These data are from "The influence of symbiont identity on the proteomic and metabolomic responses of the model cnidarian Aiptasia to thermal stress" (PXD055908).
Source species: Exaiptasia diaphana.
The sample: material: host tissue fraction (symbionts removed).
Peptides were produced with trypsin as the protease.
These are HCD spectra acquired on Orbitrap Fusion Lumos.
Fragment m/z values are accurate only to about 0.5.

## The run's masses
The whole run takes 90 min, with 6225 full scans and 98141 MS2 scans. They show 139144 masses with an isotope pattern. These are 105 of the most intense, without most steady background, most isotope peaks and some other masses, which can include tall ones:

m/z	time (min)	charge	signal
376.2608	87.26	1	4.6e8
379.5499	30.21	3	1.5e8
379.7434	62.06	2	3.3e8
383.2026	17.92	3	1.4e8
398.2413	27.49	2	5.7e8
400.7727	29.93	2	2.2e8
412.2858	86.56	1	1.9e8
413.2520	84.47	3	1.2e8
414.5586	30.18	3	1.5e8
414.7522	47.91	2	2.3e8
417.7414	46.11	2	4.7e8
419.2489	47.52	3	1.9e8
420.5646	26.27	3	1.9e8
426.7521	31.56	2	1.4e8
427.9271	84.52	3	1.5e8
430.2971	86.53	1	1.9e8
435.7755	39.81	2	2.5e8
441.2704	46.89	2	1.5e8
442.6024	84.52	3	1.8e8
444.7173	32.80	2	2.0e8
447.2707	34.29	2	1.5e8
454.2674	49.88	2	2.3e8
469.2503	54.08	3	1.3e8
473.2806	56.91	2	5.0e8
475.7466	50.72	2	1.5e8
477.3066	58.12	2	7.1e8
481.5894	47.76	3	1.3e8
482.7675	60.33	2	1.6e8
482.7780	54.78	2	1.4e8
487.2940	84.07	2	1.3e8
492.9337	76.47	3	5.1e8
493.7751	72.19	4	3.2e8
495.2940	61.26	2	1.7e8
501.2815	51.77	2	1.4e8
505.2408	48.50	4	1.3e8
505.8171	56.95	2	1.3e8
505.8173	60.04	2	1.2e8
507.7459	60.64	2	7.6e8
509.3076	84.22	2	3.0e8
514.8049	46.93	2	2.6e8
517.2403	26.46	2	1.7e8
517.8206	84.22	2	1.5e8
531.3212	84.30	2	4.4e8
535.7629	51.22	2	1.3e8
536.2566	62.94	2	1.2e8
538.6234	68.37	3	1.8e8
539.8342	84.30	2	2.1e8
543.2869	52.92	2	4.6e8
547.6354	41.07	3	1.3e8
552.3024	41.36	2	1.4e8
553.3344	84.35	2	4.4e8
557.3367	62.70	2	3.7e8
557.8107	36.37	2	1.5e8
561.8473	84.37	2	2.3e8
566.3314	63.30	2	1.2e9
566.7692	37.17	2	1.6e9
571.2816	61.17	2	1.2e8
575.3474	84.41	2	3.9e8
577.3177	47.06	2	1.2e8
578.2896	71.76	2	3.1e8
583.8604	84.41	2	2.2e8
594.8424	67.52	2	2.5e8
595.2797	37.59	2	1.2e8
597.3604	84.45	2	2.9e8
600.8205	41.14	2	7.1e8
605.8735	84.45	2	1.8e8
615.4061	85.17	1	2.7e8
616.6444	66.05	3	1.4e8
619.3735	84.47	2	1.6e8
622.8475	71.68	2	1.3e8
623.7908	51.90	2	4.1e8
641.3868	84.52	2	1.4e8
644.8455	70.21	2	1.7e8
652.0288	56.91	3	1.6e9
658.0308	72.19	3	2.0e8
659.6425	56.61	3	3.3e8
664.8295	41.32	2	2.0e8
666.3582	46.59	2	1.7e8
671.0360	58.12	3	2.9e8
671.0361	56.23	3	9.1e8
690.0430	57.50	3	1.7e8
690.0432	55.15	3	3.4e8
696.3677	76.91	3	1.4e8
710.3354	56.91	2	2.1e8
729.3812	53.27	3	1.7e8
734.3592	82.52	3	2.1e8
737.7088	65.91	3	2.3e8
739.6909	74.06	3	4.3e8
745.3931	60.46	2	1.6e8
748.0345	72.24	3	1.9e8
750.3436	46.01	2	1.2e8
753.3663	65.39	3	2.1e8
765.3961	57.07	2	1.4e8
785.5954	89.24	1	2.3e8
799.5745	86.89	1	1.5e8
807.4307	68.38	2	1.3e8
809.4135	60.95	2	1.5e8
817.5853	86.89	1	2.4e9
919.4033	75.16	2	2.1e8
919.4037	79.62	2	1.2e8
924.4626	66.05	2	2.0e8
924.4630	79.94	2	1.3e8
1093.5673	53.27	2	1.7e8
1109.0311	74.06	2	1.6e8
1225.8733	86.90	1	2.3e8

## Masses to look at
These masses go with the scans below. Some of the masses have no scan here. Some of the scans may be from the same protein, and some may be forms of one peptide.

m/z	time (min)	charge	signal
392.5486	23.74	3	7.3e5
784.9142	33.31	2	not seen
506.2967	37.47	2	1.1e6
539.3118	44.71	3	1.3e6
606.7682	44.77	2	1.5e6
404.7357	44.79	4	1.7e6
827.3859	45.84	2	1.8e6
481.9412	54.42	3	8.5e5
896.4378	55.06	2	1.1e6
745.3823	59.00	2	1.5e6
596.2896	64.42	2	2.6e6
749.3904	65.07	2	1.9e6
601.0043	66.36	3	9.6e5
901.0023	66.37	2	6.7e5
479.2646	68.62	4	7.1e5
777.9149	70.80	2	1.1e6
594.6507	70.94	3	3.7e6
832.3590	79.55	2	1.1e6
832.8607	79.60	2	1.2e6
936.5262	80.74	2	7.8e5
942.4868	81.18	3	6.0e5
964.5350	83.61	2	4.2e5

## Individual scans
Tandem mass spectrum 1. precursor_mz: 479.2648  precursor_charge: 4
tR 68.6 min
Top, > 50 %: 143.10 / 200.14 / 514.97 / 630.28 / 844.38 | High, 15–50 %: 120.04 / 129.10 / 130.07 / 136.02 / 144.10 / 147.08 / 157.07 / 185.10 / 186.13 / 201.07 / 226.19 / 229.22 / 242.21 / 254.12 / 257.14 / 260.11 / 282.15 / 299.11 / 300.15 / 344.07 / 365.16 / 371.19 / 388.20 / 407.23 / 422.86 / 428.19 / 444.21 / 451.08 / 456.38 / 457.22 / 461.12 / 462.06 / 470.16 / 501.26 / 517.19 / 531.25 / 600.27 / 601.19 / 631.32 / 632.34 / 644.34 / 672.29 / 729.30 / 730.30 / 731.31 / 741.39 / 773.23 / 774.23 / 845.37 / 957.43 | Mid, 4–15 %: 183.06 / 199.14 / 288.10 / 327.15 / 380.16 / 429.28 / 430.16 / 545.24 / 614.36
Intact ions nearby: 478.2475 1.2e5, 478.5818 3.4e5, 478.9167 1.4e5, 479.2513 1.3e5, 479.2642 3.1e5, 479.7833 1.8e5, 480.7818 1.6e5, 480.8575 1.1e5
ID: GKNWDGDIALDDILLKK
Probability correct: 99%
From: Metalloendopeptidase (A0A913YF31)
Fragment ions:
* 147.08 = y1 +K
* 388.20 = y3 +LK
* 501.26 = y4 +L
* 614.36 = y5 +I
* 729.30 = y6 +D
* 365.16 = y6++
* 844.38 = y7 +D
* 422.86 = y7++
* 514.97 = y9++ +AL
* 773.23 = b7
* 129.10 = y1-H2O
* 257.14 = y2-H2O
* 371.19 = y3-NH3
* 282.15 = b3-H2O
* 470.16 = b9-H2O++ or y8-H2O++
* 957.43 = y8 or b9
* 774.23 = b7 isotope
* 845.37 = y7 isotope

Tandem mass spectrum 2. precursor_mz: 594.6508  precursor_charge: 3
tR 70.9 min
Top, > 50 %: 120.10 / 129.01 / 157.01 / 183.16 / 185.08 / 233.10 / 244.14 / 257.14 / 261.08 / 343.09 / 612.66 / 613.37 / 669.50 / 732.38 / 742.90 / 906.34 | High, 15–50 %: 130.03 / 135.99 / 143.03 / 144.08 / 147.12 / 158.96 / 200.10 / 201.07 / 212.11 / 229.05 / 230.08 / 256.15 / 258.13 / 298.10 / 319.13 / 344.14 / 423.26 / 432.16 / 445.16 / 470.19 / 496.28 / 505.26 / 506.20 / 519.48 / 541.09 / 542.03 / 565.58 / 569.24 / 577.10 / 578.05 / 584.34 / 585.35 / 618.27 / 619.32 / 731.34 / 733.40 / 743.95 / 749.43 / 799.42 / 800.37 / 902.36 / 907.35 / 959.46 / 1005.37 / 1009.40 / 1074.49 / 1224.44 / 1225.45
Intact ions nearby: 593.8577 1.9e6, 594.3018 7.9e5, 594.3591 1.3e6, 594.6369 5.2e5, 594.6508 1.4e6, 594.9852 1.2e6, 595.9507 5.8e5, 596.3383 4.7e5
ID: SPIFIGSAEDVKDYLK
Probability correct: 99%
From: Fructose-1,6-bisphosphatase isozyme 2 (A0A913YHQ6)
Fragment ions:
* 147.12 = y1 +K
* 423.26 = y3 +YL
* 212.11 = y3++
* 1009.40 = y8
* 505.26 = y8++
* 541.09 = y9++ +A
* 584.34 = y10++ +S
* 1224.44 = y11 +G
* 612.66 = y11++
* 669.50 = y12++ +I
* 742.90 = y13++ +F
* 799.42 = y14++ +I
* 185.08 = b2 +SP
* 298.10 = b3 +I
* 445.16 = b4 +F
* 902.36 = b9
* 129.01 = y1-H2O
* 157.01 = a2
* 120.10 = imm F
* 135.99 = imm Y
* 1225.45 = y11 isotope

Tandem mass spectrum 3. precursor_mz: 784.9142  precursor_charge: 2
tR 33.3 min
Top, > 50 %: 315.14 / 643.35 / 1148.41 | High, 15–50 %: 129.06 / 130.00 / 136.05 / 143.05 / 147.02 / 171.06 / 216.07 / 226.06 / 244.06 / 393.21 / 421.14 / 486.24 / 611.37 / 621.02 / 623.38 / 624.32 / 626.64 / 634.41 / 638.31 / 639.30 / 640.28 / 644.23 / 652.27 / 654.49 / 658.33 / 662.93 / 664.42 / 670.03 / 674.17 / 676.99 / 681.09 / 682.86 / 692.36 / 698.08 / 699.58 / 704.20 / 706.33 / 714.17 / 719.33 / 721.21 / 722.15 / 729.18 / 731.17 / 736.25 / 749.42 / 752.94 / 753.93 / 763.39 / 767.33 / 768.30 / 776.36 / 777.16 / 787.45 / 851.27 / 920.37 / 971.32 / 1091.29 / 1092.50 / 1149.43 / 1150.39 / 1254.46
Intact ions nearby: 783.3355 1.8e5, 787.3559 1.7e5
ID: AVIHGGGTINYGNPAK
Probability correct: 99%
From: Ig-like domain-containing protein (A0A913Y7Q2)
Fragment ions:
* 147.02 = y1 +K
* 315.14 = y3 +PA
* 486.24 = y5 +GN
* 763.39 = y7 +NY
* 1148.41 = y12
* 643.35 = y13++ +H
* 699.58 = y14++ +I
* 749.42 = y15++ +V
* 171.06 = b2 +AV
* 421.14 = b4 +IH
* 920.37 = b10
* 1254.46 = b13 +YGN
* 129.06 = y1-H2O
* 143.05 = a2
* 393.21 = a4
* 136.05 = imm Y
* 1149.43 = y12 isotope

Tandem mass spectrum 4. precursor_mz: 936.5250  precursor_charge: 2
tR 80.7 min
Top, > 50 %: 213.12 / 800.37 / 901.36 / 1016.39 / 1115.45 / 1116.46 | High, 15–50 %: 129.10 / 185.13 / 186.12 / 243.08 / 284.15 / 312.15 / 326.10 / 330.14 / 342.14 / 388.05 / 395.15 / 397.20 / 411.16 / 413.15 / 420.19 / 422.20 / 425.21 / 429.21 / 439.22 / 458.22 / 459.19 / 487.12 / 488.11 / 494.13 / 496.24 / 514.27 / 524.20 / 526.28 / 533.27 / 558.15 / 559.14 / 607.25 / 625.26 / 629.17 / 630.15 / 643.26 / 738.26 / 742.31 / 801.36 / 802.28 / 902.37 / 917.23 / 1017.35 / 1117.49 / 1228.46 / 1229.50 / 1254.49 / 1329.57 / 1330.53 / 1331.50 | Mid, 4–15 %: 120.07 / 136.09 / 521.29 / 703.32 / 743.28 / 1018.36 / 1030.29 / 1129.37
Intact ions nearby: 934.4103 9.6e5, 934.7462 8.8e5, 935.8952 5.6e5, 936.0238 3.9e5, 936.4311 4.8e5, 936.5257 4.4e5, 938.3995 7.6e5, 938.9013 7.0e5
ID: VLESITIVDTPGILSGEK selected as M+1
Probability correct: 99%
From: Achaete scute target 1 (A0A913WUC2)
Fragment ions:
* 420.19 = y4
* 533.27 = y5 +L
* 703.32 = y7 +GI
* 800.37 = y8 +P
* 901.36 = y9 +T
* 1016.39 = y10 +D
* 1115.45 = y11 +V
* 558.15 = y11++
* 1228.46 = y12 +I
* 1329.57 = y13 +T
* 213.12 = b2 +VL
* 342.14 = b3 +E
* 429.21 = b4 +S
* 643.26 = b6 +IT
* 129.10 = y1-H2O
* 629.17 = y6-NH3
* 411.16 = b4-H2O
* 524.20 = b5-H2O
* 625.26 = b6-H2O
* 738.26 = b7-H2O
* 185.13 = a2
* 514.27 = a5
* 801.36 = y8 isotope
* 902.37 = y9 isotope
* 1017.35 = y10 isotope
* 1116.46 = y11 isotope
* 1229.50 = y12 isotope
* 1330.53 = y13 isotope

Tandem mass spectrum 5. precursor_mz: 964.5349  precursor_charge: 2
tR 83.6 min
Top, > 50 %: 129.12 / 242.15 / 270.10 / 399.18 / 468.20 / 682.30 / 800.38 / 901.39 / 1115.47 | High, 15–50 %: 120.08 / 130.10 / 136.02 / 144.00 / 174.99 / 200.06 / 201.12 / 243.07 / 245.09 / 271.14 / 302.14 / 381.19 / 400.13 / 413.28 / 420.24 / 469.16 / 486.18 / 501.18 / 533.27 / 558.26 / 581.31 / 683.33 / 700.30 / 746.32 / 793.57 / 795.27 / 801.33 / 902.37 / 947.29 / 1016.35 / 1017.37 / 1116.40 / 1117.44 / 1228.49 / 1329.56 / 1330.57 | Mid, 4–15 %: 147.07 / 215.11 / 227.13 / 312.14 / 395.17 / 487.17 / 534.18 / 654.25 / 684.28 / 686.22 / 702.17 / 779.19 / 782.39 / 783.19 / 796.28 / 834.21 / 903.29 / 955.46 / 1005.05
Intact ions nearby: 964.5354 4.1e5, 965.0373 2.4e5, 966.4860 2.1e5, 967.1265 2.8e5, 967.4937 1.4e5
ID: [Carbamidomethyl]-VLESITIVDTPGILSGEK
Probability correct: 60%
From: Achaete scute target 1 (A0A913WUC2), if the peptide is right
Fragment ions:
* 147.07 = y1 +K
* 420.24 = y4 +SGE
* 533.27 = y5 +L
* 800.38 = y8 +PGI
* 901.39 = y9 +T
* 1016.35 = y10 +D
* 1115.47 = y11 +V
* 558.26 = y11++
* 1228.49 = y12 +I
* 1329.56 = y13 +T
* 270.10 = b2 +[Carbamidomethyl]-VL
* 399.18 = b3 +E
* 486.18 = b4 +S
* 700.30 = b6 +IT
* 686.22 = y7-NH3
* 782.39 = y8-H2O
* 381.19 = b3-H2O
* 468.20 = b4-H2O
* 581.31 = b5-H2O
* 682.30 = b6-H2O
* 129.12 = a1
* 242.15 = a2
* 955.46 = prec-H2O++
* 400.13 = b3 isotope
* 469.16 = b4-H2O isotope
* 487.17 = b4 isotope
* 534.18 = y5 isotope
* 683.33 = b6-H2O isotope
* 801.33 = y8 isotope
* 902.37 = y9 isotope
* 1017.37 = y10 isotope
* 1116.40 = y11 isotope
* 1330.57 = y13 isotope

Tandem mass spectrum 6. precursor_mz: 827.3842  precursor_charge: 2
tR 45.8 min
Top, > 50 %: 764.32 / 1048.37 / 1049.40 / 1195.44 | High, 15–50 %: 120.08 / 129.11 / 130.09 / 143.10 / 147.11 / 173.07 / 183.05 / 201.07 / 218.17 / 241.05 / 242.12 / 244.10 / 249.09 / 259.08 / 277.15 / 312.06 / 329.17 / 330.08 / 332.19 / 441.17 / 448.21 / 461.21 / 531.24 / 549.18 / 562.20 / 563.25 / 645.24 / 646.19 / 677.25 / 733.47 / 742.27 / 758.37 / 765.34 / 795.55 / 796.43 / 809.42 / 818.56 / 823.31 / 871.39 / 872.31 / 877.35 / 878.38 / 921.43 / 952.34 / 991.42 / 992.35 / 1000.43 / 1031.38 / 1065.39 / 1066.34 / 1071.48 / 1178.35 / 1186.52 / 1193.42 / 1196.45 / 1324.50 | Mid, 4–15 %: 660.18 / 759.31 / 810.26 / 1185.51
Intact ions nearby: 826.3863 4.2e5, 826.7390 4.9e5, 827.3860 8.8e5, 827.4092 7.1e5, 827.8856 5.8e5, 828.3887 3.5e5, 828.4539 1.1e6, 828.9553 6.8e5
ID: EAEEFGNLSQTTEAK
Probability correct: 99%
From: Trifunctional enzyme subunit alpha, mitochondrial (A0A913Y906)
Fragment ions:
* 147.11 = y1 +K
* 218.17 = y2 +A
* 448.21 = y4 +TE
* 549.18 = y5 +T
* 677.25 = y6 +Q
* 764.32 = y7 +S
* 877.35 = y8 +L
* 991.42 = y9 +N
* 1048.37 = y10 +G
* 1195.44 = y11 +F
* 1324.50 = y12 +E
* 201.07 = b2 +EA
* 330.08 = b3 +E
* 129.11 = y1-H2O
* 329.17 = y3-H2O
* 531.24 = y5-H2O
* 660.18 = y6-NH3
* 183.05 = b2-H2O
* 312.06 = b3-H2O
* 441.17 = b4-H2O
* 645.24 = b6-H2O
* 872.31 = b8-H2O
* 173.07 = a2
* 818.56 = prec-H2O++
* 120.08 = imm F
* 765.34 = y7 isotope
* 878.38 = y8 isotope
* 1049.40 = y10 isotope
* 1196.45 = y11 isotope

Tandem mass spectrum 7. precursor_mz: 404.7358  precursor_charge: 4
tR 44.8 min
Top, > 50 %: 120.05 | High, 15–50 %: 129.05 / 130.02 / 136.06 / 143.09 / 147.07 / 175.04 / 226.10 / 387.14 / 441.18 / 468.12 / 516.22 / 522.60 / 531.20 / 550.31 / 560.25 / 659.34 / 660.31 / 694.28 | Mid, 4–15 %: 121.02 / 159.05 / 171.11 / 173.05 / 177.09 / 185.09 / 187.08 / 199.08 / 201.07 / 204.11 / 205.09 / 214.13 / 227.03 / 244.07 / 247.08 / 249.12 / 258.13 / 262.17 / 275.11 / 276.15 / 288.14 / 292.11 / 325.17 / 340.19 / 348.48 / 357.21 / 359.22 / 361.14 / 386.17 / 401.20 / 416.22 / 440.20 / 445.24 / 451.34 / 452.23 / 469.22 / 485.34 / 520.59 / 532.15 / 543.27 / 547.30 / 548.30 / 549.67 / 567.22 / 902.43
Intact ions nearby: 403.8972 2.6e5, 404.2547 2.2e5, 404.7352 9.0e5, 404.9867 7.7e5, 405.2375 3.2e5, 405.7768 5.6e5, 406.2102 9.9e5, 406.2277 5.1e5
ID: KNPQVFGSVVDGLKK
Probability correct: 99%
From: Achaete scute target 1 (A0A913WUC2)
Fragment ions:
* 147.07 = y1 +K
* 275.11 = y2 +K
* 445.24 = y4 +GL
* 560.25 = y5 +D
* 659.34 = y6 +V
* 902.43 = y9 +GSV
* 340.19 = b3 +KNP
* 468.12 = b4 +Q
* 567.22 = b5 +V
* 386.17 = b7++ +FG
* 129.05 = y1-H2O
* 258.13 = y2-NH3
* 543.27 = y5-NH3
* 440.20 = a4
* 120.05 = imm F
* 469.22 = b4 isotope

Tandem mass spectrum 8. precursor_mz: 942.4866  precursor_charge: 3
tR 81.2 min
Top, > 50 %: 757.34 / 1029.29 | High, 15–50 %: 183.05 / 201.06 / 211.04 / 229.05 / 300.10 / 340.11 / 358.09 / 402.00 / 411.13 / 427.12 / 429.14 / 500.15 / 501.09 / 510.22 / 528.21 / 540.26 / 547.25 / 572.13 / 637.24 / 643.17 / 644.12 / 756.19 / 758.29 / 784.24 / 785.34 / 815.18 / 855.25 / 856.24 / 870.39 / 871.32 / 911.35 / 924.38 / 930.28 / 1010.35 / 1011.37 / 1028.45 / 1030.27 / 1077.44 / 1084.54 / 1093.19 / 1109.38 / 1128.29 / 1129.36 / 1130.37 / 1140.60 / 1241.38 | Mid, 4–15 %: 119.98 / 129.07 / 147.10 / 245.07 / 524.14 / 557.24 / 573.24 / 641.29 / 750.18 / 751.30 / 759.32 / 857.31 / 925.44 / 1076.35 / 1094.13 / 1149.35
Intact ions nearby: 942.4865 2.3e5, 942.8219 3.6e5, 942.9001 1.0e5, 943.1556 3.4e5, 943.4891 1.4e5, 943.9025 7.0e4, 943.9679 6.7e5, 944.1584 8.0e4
ID: EVEAVIPEHC[Carbamidomethyl]IFASNTSALPISEIAK
Probability correct: 90%
From: Trifunctional enzyme subunit alpha, mitochondrial (A0A913Y906)
Fragment ions:
* 147.10 = y1 +K
* 547.25 = y5
* 757.34 = y7 +PI
* 870.39 = y8 +L
* 1028.45 = y10 +SA
* 1129.36 = y11 +T
* 911.35 = y17++
* 1093.19 = y20++ +PEH
* 1149.35 = y21++ +I
* 229.05 = b2 +EV
* 358.09 = b3 +E
* 429.14 = b4 +A
* 528.21 = b5 +V
* 641.29 = b6 +I
* 211.04 = b2-H2O
* 340.11 = b3-H2O
* 411.13 = b4-H2O
* 510.22 = b5-H2O
* 201.06 = a2
* 500.15 = a5
* 119.98 = imm F
* 758.29 = y7 isotope
* 871.32 = y8 isotope
* 1130.37 = y11 isotope

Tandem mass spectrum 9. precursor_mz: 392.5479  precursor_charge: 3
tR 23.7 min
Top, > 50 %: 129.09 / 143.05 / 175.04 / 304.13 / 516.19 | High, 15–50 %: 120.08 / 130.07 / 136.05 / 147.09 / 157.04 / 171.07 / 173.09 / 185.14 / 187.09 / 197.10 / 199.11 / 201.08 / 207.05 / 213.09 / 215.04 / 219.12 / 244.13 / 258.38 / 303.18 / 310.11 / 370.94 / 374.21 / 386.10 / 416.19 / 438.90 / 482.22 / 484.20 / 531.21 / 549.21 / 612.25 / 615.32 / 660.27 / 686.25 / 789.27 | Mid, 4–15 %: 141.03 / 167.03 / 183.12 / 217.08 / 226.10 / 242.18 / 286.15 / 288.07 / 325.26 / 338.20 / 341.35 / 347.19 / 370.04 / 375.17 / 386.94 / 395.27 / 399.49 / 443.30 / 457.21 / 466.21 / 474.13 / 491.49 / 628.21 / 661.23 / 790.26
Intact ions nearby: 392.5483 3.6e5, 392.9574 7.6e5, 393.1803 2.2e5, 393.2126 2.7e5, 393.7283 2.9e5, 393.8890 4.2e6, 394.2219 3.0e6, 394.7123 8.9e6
ID: VLSSEEDLKR
Probability correct: 99%
From: Dynactin subunit 3 (A0A913Y725)
Fragment ions:
* 175.04 = y1 +R
* 303.18 = y2 +K
* 416.19 = y3 +L
* 531.21 = y4 +D
* 660.27 = y5 +E
* 789.27 = y6 +E
* 395.27 = y6++
* 438.90 = y7++ +S
* 482.22 = y8++ +S
* 213.09 = b2 +VL
* 516.19 = b5 +SSE
* 157.04 = y1-H2O
* 286.15 = y2-NH3
* 185.14 = a2
* 661.23 = y5 isotope
* 790.26 = y6 isotope

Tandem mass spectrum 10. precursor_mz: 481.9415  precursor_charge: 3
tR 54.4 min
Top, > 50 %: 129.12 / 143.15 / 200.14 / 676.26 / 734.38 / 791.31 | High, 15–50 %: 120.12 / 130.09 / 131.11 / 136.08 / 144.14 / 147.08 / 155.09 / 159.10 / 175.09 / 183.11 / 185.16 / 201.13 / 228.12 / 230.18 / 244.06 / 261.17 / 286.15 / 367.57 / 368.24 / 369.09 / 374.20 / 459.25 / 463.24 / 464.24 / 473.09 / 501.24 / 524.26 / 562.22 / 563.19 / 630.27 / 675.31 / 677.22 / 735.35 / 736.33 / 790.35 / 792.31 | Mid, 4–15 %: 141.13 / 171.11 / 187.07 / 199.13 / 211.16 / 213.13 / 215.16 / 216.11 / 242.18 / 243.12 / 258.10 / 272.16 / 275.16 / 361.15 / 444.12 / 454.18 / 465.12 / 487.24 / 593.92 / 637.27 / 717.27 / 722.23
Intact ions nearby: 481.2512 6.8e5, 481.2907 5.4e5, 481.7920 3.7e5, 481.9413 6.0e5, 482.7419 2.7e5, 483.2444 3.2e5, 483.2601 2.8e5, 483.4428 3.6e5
ID: ASGEPKPTITWKK selected as M+1
Probability correct: 85%
Fragment ions:
* 147.08 = y1 +K
* 275.16 = y2 +K
* 562.22 = y4 +TW
* 675.31 = y5 +I
* 501.24 = y8++ +KPT
* 129.12 = y1-H2O

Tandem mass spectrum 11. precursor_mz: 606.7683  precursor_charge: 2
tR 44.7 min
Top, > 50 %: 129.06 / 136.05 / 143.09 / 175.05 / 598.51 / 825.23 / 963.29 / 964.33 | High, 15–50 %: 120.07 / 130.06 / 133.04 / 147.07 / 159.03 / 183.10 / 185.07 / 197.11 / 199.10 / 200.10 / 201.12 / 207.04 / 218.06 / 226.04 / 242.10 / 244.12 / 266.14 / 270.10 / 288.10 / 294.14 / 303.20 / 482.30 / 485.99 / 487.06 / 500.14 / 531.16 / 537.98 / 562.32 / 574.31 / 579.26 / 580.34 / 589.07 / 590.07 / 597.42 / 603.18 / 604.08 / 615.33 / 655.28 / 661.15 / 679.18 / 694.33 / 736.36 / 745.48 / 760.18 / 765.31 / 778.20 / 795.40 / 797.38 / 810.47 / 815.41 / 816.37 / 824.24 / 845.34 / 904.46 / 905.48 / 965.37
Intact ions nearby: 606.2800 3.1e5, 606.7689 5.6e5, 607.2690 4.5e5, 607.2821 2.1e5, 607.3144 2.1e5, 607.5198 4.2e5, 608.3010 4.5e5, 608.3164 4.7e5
ID: none found

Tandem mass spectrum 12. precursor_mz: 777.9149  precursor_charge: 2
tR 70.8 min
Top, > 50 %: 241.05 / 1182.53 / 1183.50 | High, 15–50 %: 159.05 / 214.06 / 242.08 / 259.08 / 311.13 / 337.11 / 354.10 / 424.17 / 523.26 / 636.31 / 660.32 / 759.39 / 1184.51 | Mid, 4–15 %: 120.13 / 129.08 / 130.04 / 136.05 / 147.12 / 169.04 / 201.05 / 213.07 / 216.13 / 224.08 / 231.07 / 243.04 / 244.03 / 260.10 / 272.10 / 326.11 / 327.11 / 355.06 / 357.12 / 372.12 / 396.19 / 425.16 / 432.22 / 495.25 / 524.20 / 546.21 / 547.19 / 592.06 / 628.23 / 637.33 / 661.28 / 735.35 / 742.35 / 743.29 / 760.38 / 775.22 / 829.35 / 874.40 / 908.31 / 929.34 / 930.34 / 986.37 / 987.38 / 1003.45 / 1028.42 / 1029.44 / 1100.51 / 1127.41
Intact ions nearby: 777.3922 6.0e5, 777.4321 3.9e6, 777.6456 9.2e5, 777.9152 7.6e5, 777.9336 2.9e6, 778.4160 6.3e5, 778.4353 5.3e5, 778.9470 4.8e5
ID: EGGLAVVNYYTQLK
Probability correct: 80%
From: Aldehyde dehydrogenase domain-containing protein (A0A913WQ68), if the peptide is right
Fragment ions:
* 147.12 = y1 +K
* 929.34 = y7
* 1028.42 = y8 +V
* 1127.41 = y9 +V
* 357.12 = b4
* 129.08 = y1-H2O
* 169.04 = b2-H2O
* 159.05 = a2
* 216.13 = a3
* 136.05 = imm Y
* 1029.44 = y8 isotope

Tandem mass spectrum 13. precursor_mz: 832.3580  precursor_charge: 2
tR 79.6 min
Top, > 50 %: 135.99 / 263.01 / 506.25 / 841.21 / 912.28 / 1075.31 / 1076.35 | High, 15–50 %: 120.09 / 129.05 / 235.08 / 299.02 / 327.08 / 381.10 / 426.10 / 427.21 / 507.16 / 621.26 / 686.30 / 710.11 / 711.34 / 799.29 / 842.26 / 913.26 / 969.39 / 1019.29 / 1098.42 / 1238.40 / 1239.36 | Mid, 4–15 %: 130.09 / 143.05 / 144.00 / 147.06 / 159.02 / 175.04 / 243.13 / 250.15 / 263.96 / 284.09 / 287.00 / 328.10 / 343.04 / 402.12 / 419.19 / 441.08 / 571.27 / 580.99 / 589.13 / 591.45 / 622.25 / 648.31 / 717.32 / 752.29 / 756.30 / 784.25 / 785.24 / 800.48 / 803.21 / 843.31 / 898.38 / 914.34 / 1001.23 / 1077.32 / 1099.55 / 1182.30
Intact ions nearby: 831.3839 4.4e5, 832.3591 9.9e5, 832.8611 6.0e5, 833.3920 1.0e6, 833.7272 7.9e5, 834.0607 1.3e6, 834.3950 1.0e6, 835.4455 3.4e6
ID: DFYYYAGYDSPFR
Probability correct: 99%
From: Heme-binding protein 2-like (A0A913Y354)
Fragment ions:
* 175.04 = y1 +R
* 419.19 = y3 +PF
* 506.25 = y4 +S
* 621.26 = y5 +D
* 784.25 = y6 +Y
* 841.21 = y7 +G
* 912.28 = y8 +A
* 1075.31 = y9 +Y
* 1238.40 = y10 +Y
* 263.01 = b2 +DF
* 426.10 = b3 +Y
* 589.13 = b4 +Y
* 752.29 = b5 +Y
* 402.12 = y3-NH3
* 235.08 = a2
* 120.09 = imm F
* 135.99 = imm Y
* 507.16 = y4 isotope
* 622.25 = y5 isotope
* 842.26 = y7 isotope
* 913.26 = y8 isotope
* 1076.35 = y9 isotope
* 1239.36 = y10 isotope

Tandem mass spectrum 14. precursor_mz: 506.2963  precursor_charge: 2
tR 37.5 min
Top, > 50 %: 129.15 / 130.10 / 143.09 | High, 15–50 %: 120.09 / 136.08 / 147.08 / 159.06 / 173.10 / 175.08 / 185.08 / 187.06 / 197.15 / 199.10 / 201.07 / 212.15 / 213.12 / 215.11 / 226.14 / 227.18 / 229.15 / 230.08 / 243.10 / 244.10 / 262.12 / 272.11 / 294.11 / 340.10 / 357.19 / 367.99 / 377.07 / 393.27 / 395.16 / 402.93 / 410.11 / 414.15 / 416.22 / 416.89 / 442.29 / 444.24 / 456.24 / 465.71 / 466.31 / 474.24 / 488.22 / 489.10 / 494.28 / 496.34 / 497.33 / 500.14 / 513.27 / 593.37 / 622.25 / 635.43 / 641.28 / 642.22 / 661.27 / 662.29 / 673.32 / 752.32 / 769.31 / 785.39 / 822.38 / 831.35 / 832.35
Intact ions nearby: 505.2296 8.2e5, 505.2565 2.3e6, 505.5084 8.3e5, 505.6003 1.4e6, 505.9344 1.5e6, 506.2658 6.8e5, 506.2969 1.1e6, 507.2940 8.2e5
ID: ELQGAVGPIK
Probability correct: 95%
From: Histamine N-methyltransferase (A0A913WRK3)
Fragment ions:
* 147.08 = y1 +K
* 357.19 = y3 +PI
* 414.15 = y4 +G
* 513.27 = y5 +V
* 641.28 = y7 +GA
* 769.31 = y8 +Q
* 243.10 = b2 +EL
* 752.32 = b8
* 340.10 = y3-NH3
* 410.11 = b4-H2O
* 215.11 = a2
* 497.33 = prec-H2O++
* 642.22 = y7 isotope

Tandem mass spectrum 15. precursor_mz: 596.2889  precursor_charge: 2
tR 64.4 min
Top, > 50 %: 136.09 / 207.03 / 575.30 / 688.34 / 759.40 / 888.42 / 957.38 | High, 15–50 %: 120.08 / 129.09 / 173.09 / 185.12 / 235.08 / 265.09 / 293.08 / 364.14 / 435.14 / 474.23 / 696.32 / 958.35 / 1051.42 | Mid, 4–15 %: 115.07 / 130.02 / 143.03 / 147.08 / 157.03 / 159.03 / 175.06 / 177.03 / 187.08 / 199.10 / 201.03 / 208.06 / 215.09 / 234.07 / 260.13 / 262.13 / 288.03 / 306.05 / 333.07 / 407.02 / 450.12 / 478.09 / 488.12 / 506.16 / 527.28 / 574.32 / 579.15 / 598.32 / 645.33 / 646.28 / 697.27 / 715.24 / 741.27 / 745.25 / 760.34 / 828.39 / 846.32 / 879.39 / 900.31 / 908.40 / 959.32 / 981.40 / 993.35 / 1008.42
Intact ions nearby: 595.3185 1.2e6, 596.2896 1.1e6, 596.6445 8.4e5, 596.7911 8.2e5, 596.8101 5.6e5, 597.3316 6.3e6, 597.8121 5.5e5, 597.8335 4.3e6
ID: SFGGFVFSESK
Probability correct: 99%
From: Heme-binding protein 2-like (A0A913Y354)
Fragment ions:
* 147.08 = y1 +K
* 234.07 = y2 +S
* 450.12 = y4 +SE
* 696.32 = y6 +VF
* 900.31 = y8 +GF
* 957.38 = y9 +G
* 235.08 = b2 +SF
* 129.09 = y1-H2O
* 478.09 = b5-H2O
* 207.03 = a2
* 120.08 = imm F
* 697.27 = y6 isotope

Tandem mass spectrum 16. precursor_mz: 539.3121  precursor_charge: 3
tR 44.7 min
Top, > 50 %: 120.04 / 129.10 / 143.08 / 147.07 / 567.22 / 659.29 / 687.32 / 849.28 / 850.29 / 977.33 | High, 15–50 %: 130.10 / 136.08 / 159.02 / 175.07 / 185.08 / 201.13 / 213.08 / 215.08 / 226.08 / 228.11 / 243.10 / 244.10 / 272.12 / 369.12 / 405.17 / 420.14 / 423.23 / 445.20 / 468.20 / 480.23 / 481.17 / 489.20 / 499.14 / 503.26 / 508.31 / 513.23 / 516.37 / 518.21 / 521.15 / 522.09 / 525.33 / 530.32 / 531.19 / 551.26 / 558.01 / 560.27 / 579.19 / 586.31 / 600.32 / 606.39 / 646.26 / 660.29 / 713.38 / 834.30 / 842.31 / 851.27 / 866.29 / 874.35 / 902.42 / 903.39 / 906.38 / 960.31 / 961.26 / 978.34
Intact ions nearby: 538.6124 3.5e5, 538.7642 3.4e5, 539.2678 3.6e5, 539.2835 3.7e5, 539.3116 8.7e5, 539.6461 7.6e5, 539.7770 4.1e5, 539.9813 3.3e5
Same neutral mass as scan 7, in a different charge state and at about the same time. The peaks in common include scan 7's b4, b5, y1, y4, y5, y6 and y9.
ID: KNPQVFGSVVDGLKK
Probability correct: 99%
From: Achaete scute target 1 (A0A913WUC2)
Fragment ions:
* 147.07 = y1 +K
* 445.20 = y4 +GLK
* 560.27 = y5 +D
* 659.29 = y6 +V
* 423.23 = y8++ +SV
* 902.42 = y9 +G
* 525.33 = y10++ +F
* 687.32 = y13++ +PQV
* 243.10 = b2 +KN
* 468.20 = b4 +PQ
* 567.22 = b5 +V
* 586.31 = b11++
* 516.37 = y10-H2O++
* 215.08 = a2
* 120.04 = imm F
* 660.29 = y6 isotope
* 903.39 = y9 isotope

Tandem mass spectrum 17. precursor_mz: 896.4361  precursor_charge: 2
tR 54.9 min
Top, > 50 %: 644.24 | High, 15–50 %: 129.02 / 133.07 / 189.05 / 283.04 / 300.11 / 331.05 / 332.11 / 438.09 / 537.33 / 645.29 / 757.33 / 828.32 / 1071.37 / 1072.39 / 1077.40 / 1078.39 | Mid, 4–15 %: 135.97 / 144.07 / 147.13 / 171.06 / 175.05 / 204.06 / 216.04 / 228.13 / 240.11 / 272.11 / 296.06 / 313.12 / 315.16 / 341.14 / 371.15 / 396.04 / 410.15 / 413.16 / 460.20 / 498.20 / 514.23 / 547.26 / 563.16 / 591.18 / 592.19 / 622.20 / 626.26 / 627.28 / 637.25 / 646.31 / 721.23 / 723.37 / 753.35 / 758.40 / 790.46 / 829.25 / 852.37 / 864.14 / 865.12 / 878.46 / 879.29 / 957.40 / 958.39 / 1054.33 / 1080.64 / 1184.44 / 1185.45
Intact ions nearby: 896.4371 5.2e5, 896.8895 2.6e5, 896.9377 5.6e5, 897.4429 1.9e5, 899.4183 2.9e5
ID: VAC[Carbamidomethyl]YNLNEALPSGANAK
Probability correct: 90%
From: Uncharacterized protein (A0A913Y0X8)
Fragment ions:
* 147.13 = y1 +K
* 332.11 = y3 +NA
* 460.20 = y5 +GA
* 547.26 = y6 +S
* 644.24 = y7 +P
* 757.33 = y8 +L
* 828.32 = y9 +A
* 957.40 = y10 +E
* 1071.37 = y11 +N
* 1184.44 = y12 +L
* 171.06 = b2 +VA
* 331.05 = b3 +C[Carbamidomethyl]
* 721.23 = b6 +YNL
* 129.02 = y1-H2O
* 626.26 = y7-H2O
* 313.12 = b3-H2O
* 591.18 = b5-NH3
* 135.97 = imm Y
* 645.29 = y7 isotope
* 829.25 = y9 isotope
* 1072.39 = y11 isotope

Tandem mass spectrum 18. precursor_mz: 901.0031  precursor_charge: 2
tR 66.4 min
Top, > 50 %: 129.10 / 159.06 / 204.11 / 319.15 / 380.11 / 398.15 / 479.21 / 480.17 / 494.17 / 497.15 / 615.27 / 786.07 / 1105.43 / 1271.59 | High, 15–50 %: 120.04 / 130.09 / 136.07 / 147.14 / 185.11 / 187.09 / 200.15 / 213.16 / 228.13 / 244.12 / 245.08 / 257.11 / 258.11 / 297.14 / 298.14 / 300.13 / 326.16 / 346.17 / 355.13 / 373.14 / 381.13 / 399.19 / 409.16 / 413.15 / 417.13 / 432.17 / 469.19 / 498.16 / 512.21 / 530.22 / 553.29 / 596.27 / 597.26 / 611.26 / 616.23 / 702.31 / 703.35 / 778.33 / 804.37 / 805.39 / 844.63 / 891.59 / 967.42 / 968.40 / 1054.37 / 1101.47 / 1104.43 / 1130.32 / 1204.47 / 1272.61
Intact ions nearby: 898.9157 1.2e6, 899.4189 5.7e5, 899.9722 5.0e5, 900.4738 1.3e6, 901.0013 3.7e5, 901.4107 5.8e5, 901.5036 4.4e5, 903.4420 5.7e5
ID: IPM[Oxidation]TAPVLVQIQPSYK
Probability correct: 90%
From: Heme-binding protein 2-like (A0A913Y354)
Fragment ions:
* 147.14 = y1 +K
* 494.17 = y4 +PSY
* 1271.59 = y11
* 844.63 = y15++
* 530.22 = b5
* 129.10 = y1-H2O
* 512.21 = b5-H2O
* 136.07 = imm Y
* 1272.61 = y11 isotope

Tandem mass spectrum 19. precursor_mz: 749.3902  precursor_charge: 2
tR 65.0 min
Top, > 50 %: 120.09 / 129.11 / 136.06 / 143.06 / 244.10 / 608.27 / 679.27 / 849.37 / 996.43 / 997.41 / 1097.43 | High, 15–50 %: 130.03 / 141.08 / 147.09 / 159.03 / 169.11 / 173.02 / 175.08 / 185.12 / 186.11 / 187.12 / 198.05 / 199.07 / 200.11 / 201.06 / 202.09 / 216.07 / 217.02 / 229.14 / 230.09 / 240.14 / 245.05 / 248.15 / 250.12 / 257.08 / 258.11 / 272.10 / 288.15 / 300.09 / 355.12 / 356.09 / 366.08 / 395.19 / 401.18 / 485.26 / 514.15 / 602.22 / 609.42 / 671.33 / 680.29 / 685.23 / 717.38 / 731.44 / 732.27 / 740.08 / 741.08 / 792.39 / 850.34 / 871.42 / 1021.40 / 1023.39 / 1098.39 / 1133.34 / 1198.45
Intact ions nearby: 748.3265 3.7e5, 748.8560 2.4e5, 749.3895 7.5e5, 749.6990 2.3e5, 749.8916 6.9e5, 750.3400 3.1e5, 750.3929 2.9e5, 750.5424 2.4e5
ID: ANNTTFGLAGGVFTK
Probability correct: 99%
From: Aldehyde dehydrogenase domain-containing protein (A0A913WQ68)
Fragment ions:
* 147.09 = y1 +K
* 248.15 = y2 +T
* 395.19 = y3 +F
* 608.27 = y6 +GGV
* 679.27 = y7 +A
* 792.39 = y8 +L
* 849.37 = y9 +G
* 996.43 = y10 +F
* 1097.43 = y11 +T
* 1198.45 = y12 +T
* 186.11 = b2 +AN
* 300.09 = b3 +N
* 401.18 = b4 +T
* 129.11 = y1-H2O
* 230.09 = y2-H2O
* 485.26 = b5-NH3
* 272.10 = a3
* 120.09 = imm F
* 680.29 = y7 isotope
* 850.34 = y9 isotope
* 997.41 = y10 isotope
* 1098.39 = y11 isotope

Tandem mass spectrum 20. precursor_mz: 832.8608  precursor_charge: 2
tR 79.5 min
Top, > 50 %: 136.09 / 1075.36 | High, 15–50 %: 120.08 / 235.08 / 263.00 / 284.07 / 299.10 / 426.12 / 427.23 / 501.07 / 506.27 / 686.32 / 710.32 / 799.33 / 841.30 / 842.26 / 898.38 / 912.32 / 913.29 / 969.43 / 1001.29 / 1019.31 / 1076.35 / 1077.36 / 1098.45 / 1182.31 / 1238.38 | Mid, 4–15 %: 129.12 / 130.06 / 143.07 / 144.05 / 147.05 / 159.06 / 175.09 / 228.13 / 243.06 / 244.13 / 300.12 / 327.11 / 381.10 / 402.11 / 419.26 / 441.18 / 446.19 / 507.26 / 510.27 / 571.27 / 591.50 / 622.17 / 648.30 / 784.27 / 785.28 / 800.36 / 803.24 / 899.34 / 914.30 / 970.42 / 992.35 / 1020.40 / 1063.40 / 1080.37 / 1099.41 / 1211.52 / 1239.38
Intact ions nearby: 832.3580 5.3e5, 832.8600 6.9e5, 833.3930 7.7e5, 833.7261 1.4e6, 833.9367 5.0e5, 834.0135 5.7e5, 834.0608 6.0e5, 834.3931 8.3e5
ID: DFYYYAGYDSPFR selected as M+1
Probability correct: 99%
From: Heme-binding protein 2-like (A0A913Y354)
Fragment ions:
* 175.09 = y1 +R
* 419.26 = y3 +PF
* 506.27 = y4 +S
* 784.27 = y6 +YD
* 841.30 = y7 +G
* 912.32 = y8 +A
* 1075.36 = y9 +Y
* 1238.38 = y10 +Y
* 263.00 = b2 +DF
* 426.12 = b3 +Y
* 402.11 = y3-NH3
* 235.08 = a2
* 120.08 = imm F
* 136.09 = imm Y
* 507.26 = y4 isotope
* 842.26 = y7 isotope
* 913.29 = y8 isotope
* 1076.35 = y9 isotope
* 1239.38 = y10 isotope

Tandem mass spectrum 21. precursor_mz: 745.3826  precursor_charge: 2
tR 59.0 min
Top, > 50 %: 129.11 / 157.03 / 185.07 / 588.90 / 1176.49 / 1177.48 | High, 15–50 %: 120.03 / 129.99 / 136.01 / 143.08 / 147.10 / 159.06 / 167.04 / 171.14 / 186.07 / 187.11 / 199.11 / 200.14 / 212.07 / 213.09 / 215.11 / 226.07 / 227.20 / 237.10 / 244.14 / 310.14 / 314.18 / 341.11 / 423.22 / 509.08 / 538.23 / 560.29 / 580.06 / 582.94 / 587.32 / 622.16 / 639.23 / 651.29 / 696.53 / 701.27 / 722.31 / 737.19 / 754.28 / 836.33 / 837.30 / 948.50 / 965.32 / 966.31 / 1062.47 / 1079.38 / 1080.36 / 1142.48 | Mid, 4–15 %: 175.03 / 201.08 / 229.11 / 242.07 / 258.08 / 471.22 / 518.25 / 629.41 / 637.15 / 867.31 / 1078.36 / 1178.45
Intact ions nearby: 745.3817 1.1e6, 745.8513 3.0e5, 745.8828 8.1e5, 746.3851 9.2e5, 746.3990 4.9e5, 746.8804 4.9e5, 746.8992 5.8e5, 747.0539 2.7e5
ID: AIEPNENALDIYK
Probability correct: 99%
From: Histamine N-methyltransferase (A0A913WRK3)
Fragment ions:
* 147.10 = y1 +K
* 310.14 = y2 +Y
* 423.22 = y3 +I
* 538.23 = y4 +D
* 651.29 = y5 +L
* 722.31 = y6 +A
* 836.33 = y7 +N
* 965.32 = y8 +E
* 1079.38 = y9 +N
* 1176.49 = y10 +P
* 588.90 = y10++
* 185.07 = b2 +AI
* 314.18 = b3 +E
* 129.11 = y1-H2O
* 1062.47 = y9-NH3
* 167.04 = b2-H2O
* 637.15 = b6-NH3
* 157.03 = a2
* 136.01 = imm Y
* 966.31 = y8 isotope
* 1080.36 = y9 isotope
* 1177.48 = y10 isotope

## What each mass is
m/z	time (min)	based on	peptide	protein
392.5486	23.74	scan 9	VLSSEEDLKR	Dynactin subunit 3 (A0A913Y725)
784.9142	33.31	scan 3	AVIHGGGTINYGNPAK	Ig-like domain-containing protein (A0A913Y7Q2)
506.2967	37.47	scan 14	ELQGAVGPIK	Histamine N-methyltransferase (A0A913WRK3)
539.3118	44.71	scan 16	KNPQVFGSVVDGLKK	Achaete scute target 1 (A0A913WUC2)
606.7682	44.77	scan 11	not assigned	-
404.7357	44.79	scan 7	KNPQVFGSVVDGLKK	Achaete scute target 1 (A0A913WUC2)
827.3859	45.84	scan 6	EAEEFGNLSQTTEAK	Trifunctional enzyme subunit alpha, mitochondrial (A0A913Y906)
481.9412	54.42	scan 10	ASGEPKPTITWKK selected as M+1	-
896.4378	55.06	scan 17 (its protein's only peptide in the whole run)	VAC[Carbamidomethyl]YNLNEALPSGANAK	Uncharacterized protein (A0A913Y0X8) (rests on one peptide)
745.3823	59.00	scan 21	AIEPNENALDIYK	Histamine N-methyltransferase (A0A913WRK3)
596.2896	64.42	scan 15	SFGGFVFSESK	Heme-binding protein 2-like (A0A913Y354)
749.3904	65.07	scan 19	ANNTTFGLAGGVFTK	Aldehyde dehydrogenase domain-containing protein (A0A913WQ68)
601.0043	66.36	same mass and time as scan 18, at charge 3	IPM[Oxidation]TAPVLVQIQPSYK	Heme-binding protein 2-like (A0A913Y354)
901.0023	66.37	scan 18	IPM[Oxidation]TAPVLVQIQPSYK	Heme-binding protein 2-like (A0A913Y354)
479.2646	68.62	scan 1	GKNWDGDIALDDILLKK	Metalloendopeptidase (A0A913YF31)
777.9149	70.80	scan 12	EGGLAVVNYYTQLK (uncertain)	Aldehyde dehydrogenase domain-containing protein (A0A913WQ68), if the peptide is right
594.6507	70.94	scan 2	SPIFIGSAEDVKDYLK	Fructose-1,6-bisphosphatase isozyme 2 (A0A913YHQ6)
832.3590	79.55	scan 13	DFYYYAGYDSPFR	Heme-binding protein 2-like (A0A913Y354)
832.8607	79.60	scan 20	DFYYYAGYDSPFR selected as M+1	Heme-binding protein 2-like (A0A913Y354)
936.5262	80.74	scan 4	VLESITIVDTPGILSGEK selected as M+1	Achaete scute target 1 (A0A913WUC2)
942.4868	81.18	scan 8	EVEAVIPEHC[Carbamidomethyl]IFASNTSALPISEIAK	Trifunctional enzyme subunit alpha, mitochondrial (A0A913Y906)
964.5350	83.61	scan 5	[Carbamidomethyl]-VLESITIVDTPGILSGEK (uncertain)	Achaete scute target 1 (A0A913WUC2), if the peptide is right

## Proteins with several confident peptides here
- Scans 4, 7 and 16: 2 peptides of Achaete scute target 1 (A0A913WUC2). These scans cover residues 13-27 and 145-162 of its 543 residues. Scan 5 may belong here too.
- Scans 6 and 8: 2 peptides of Trifunctional enzyme subunit alpha, mitochondrial (A0A913Y906). These scans cover residues 329-343 and 467-492 of its 767 residues.
- Scans 13, 15, 18 and 20: 3 peptides of Heme-binding protein 2-like (A0A913Y354). These scans cover residues 92-107, 146-156 and 180-192 of its 205 residues.
- Scans 14 and 21: 2 peptides of Histamine N-methyltransferase (A0A913WRK3). These scans cover residues 84-93 and 98-110 of its 299 residues.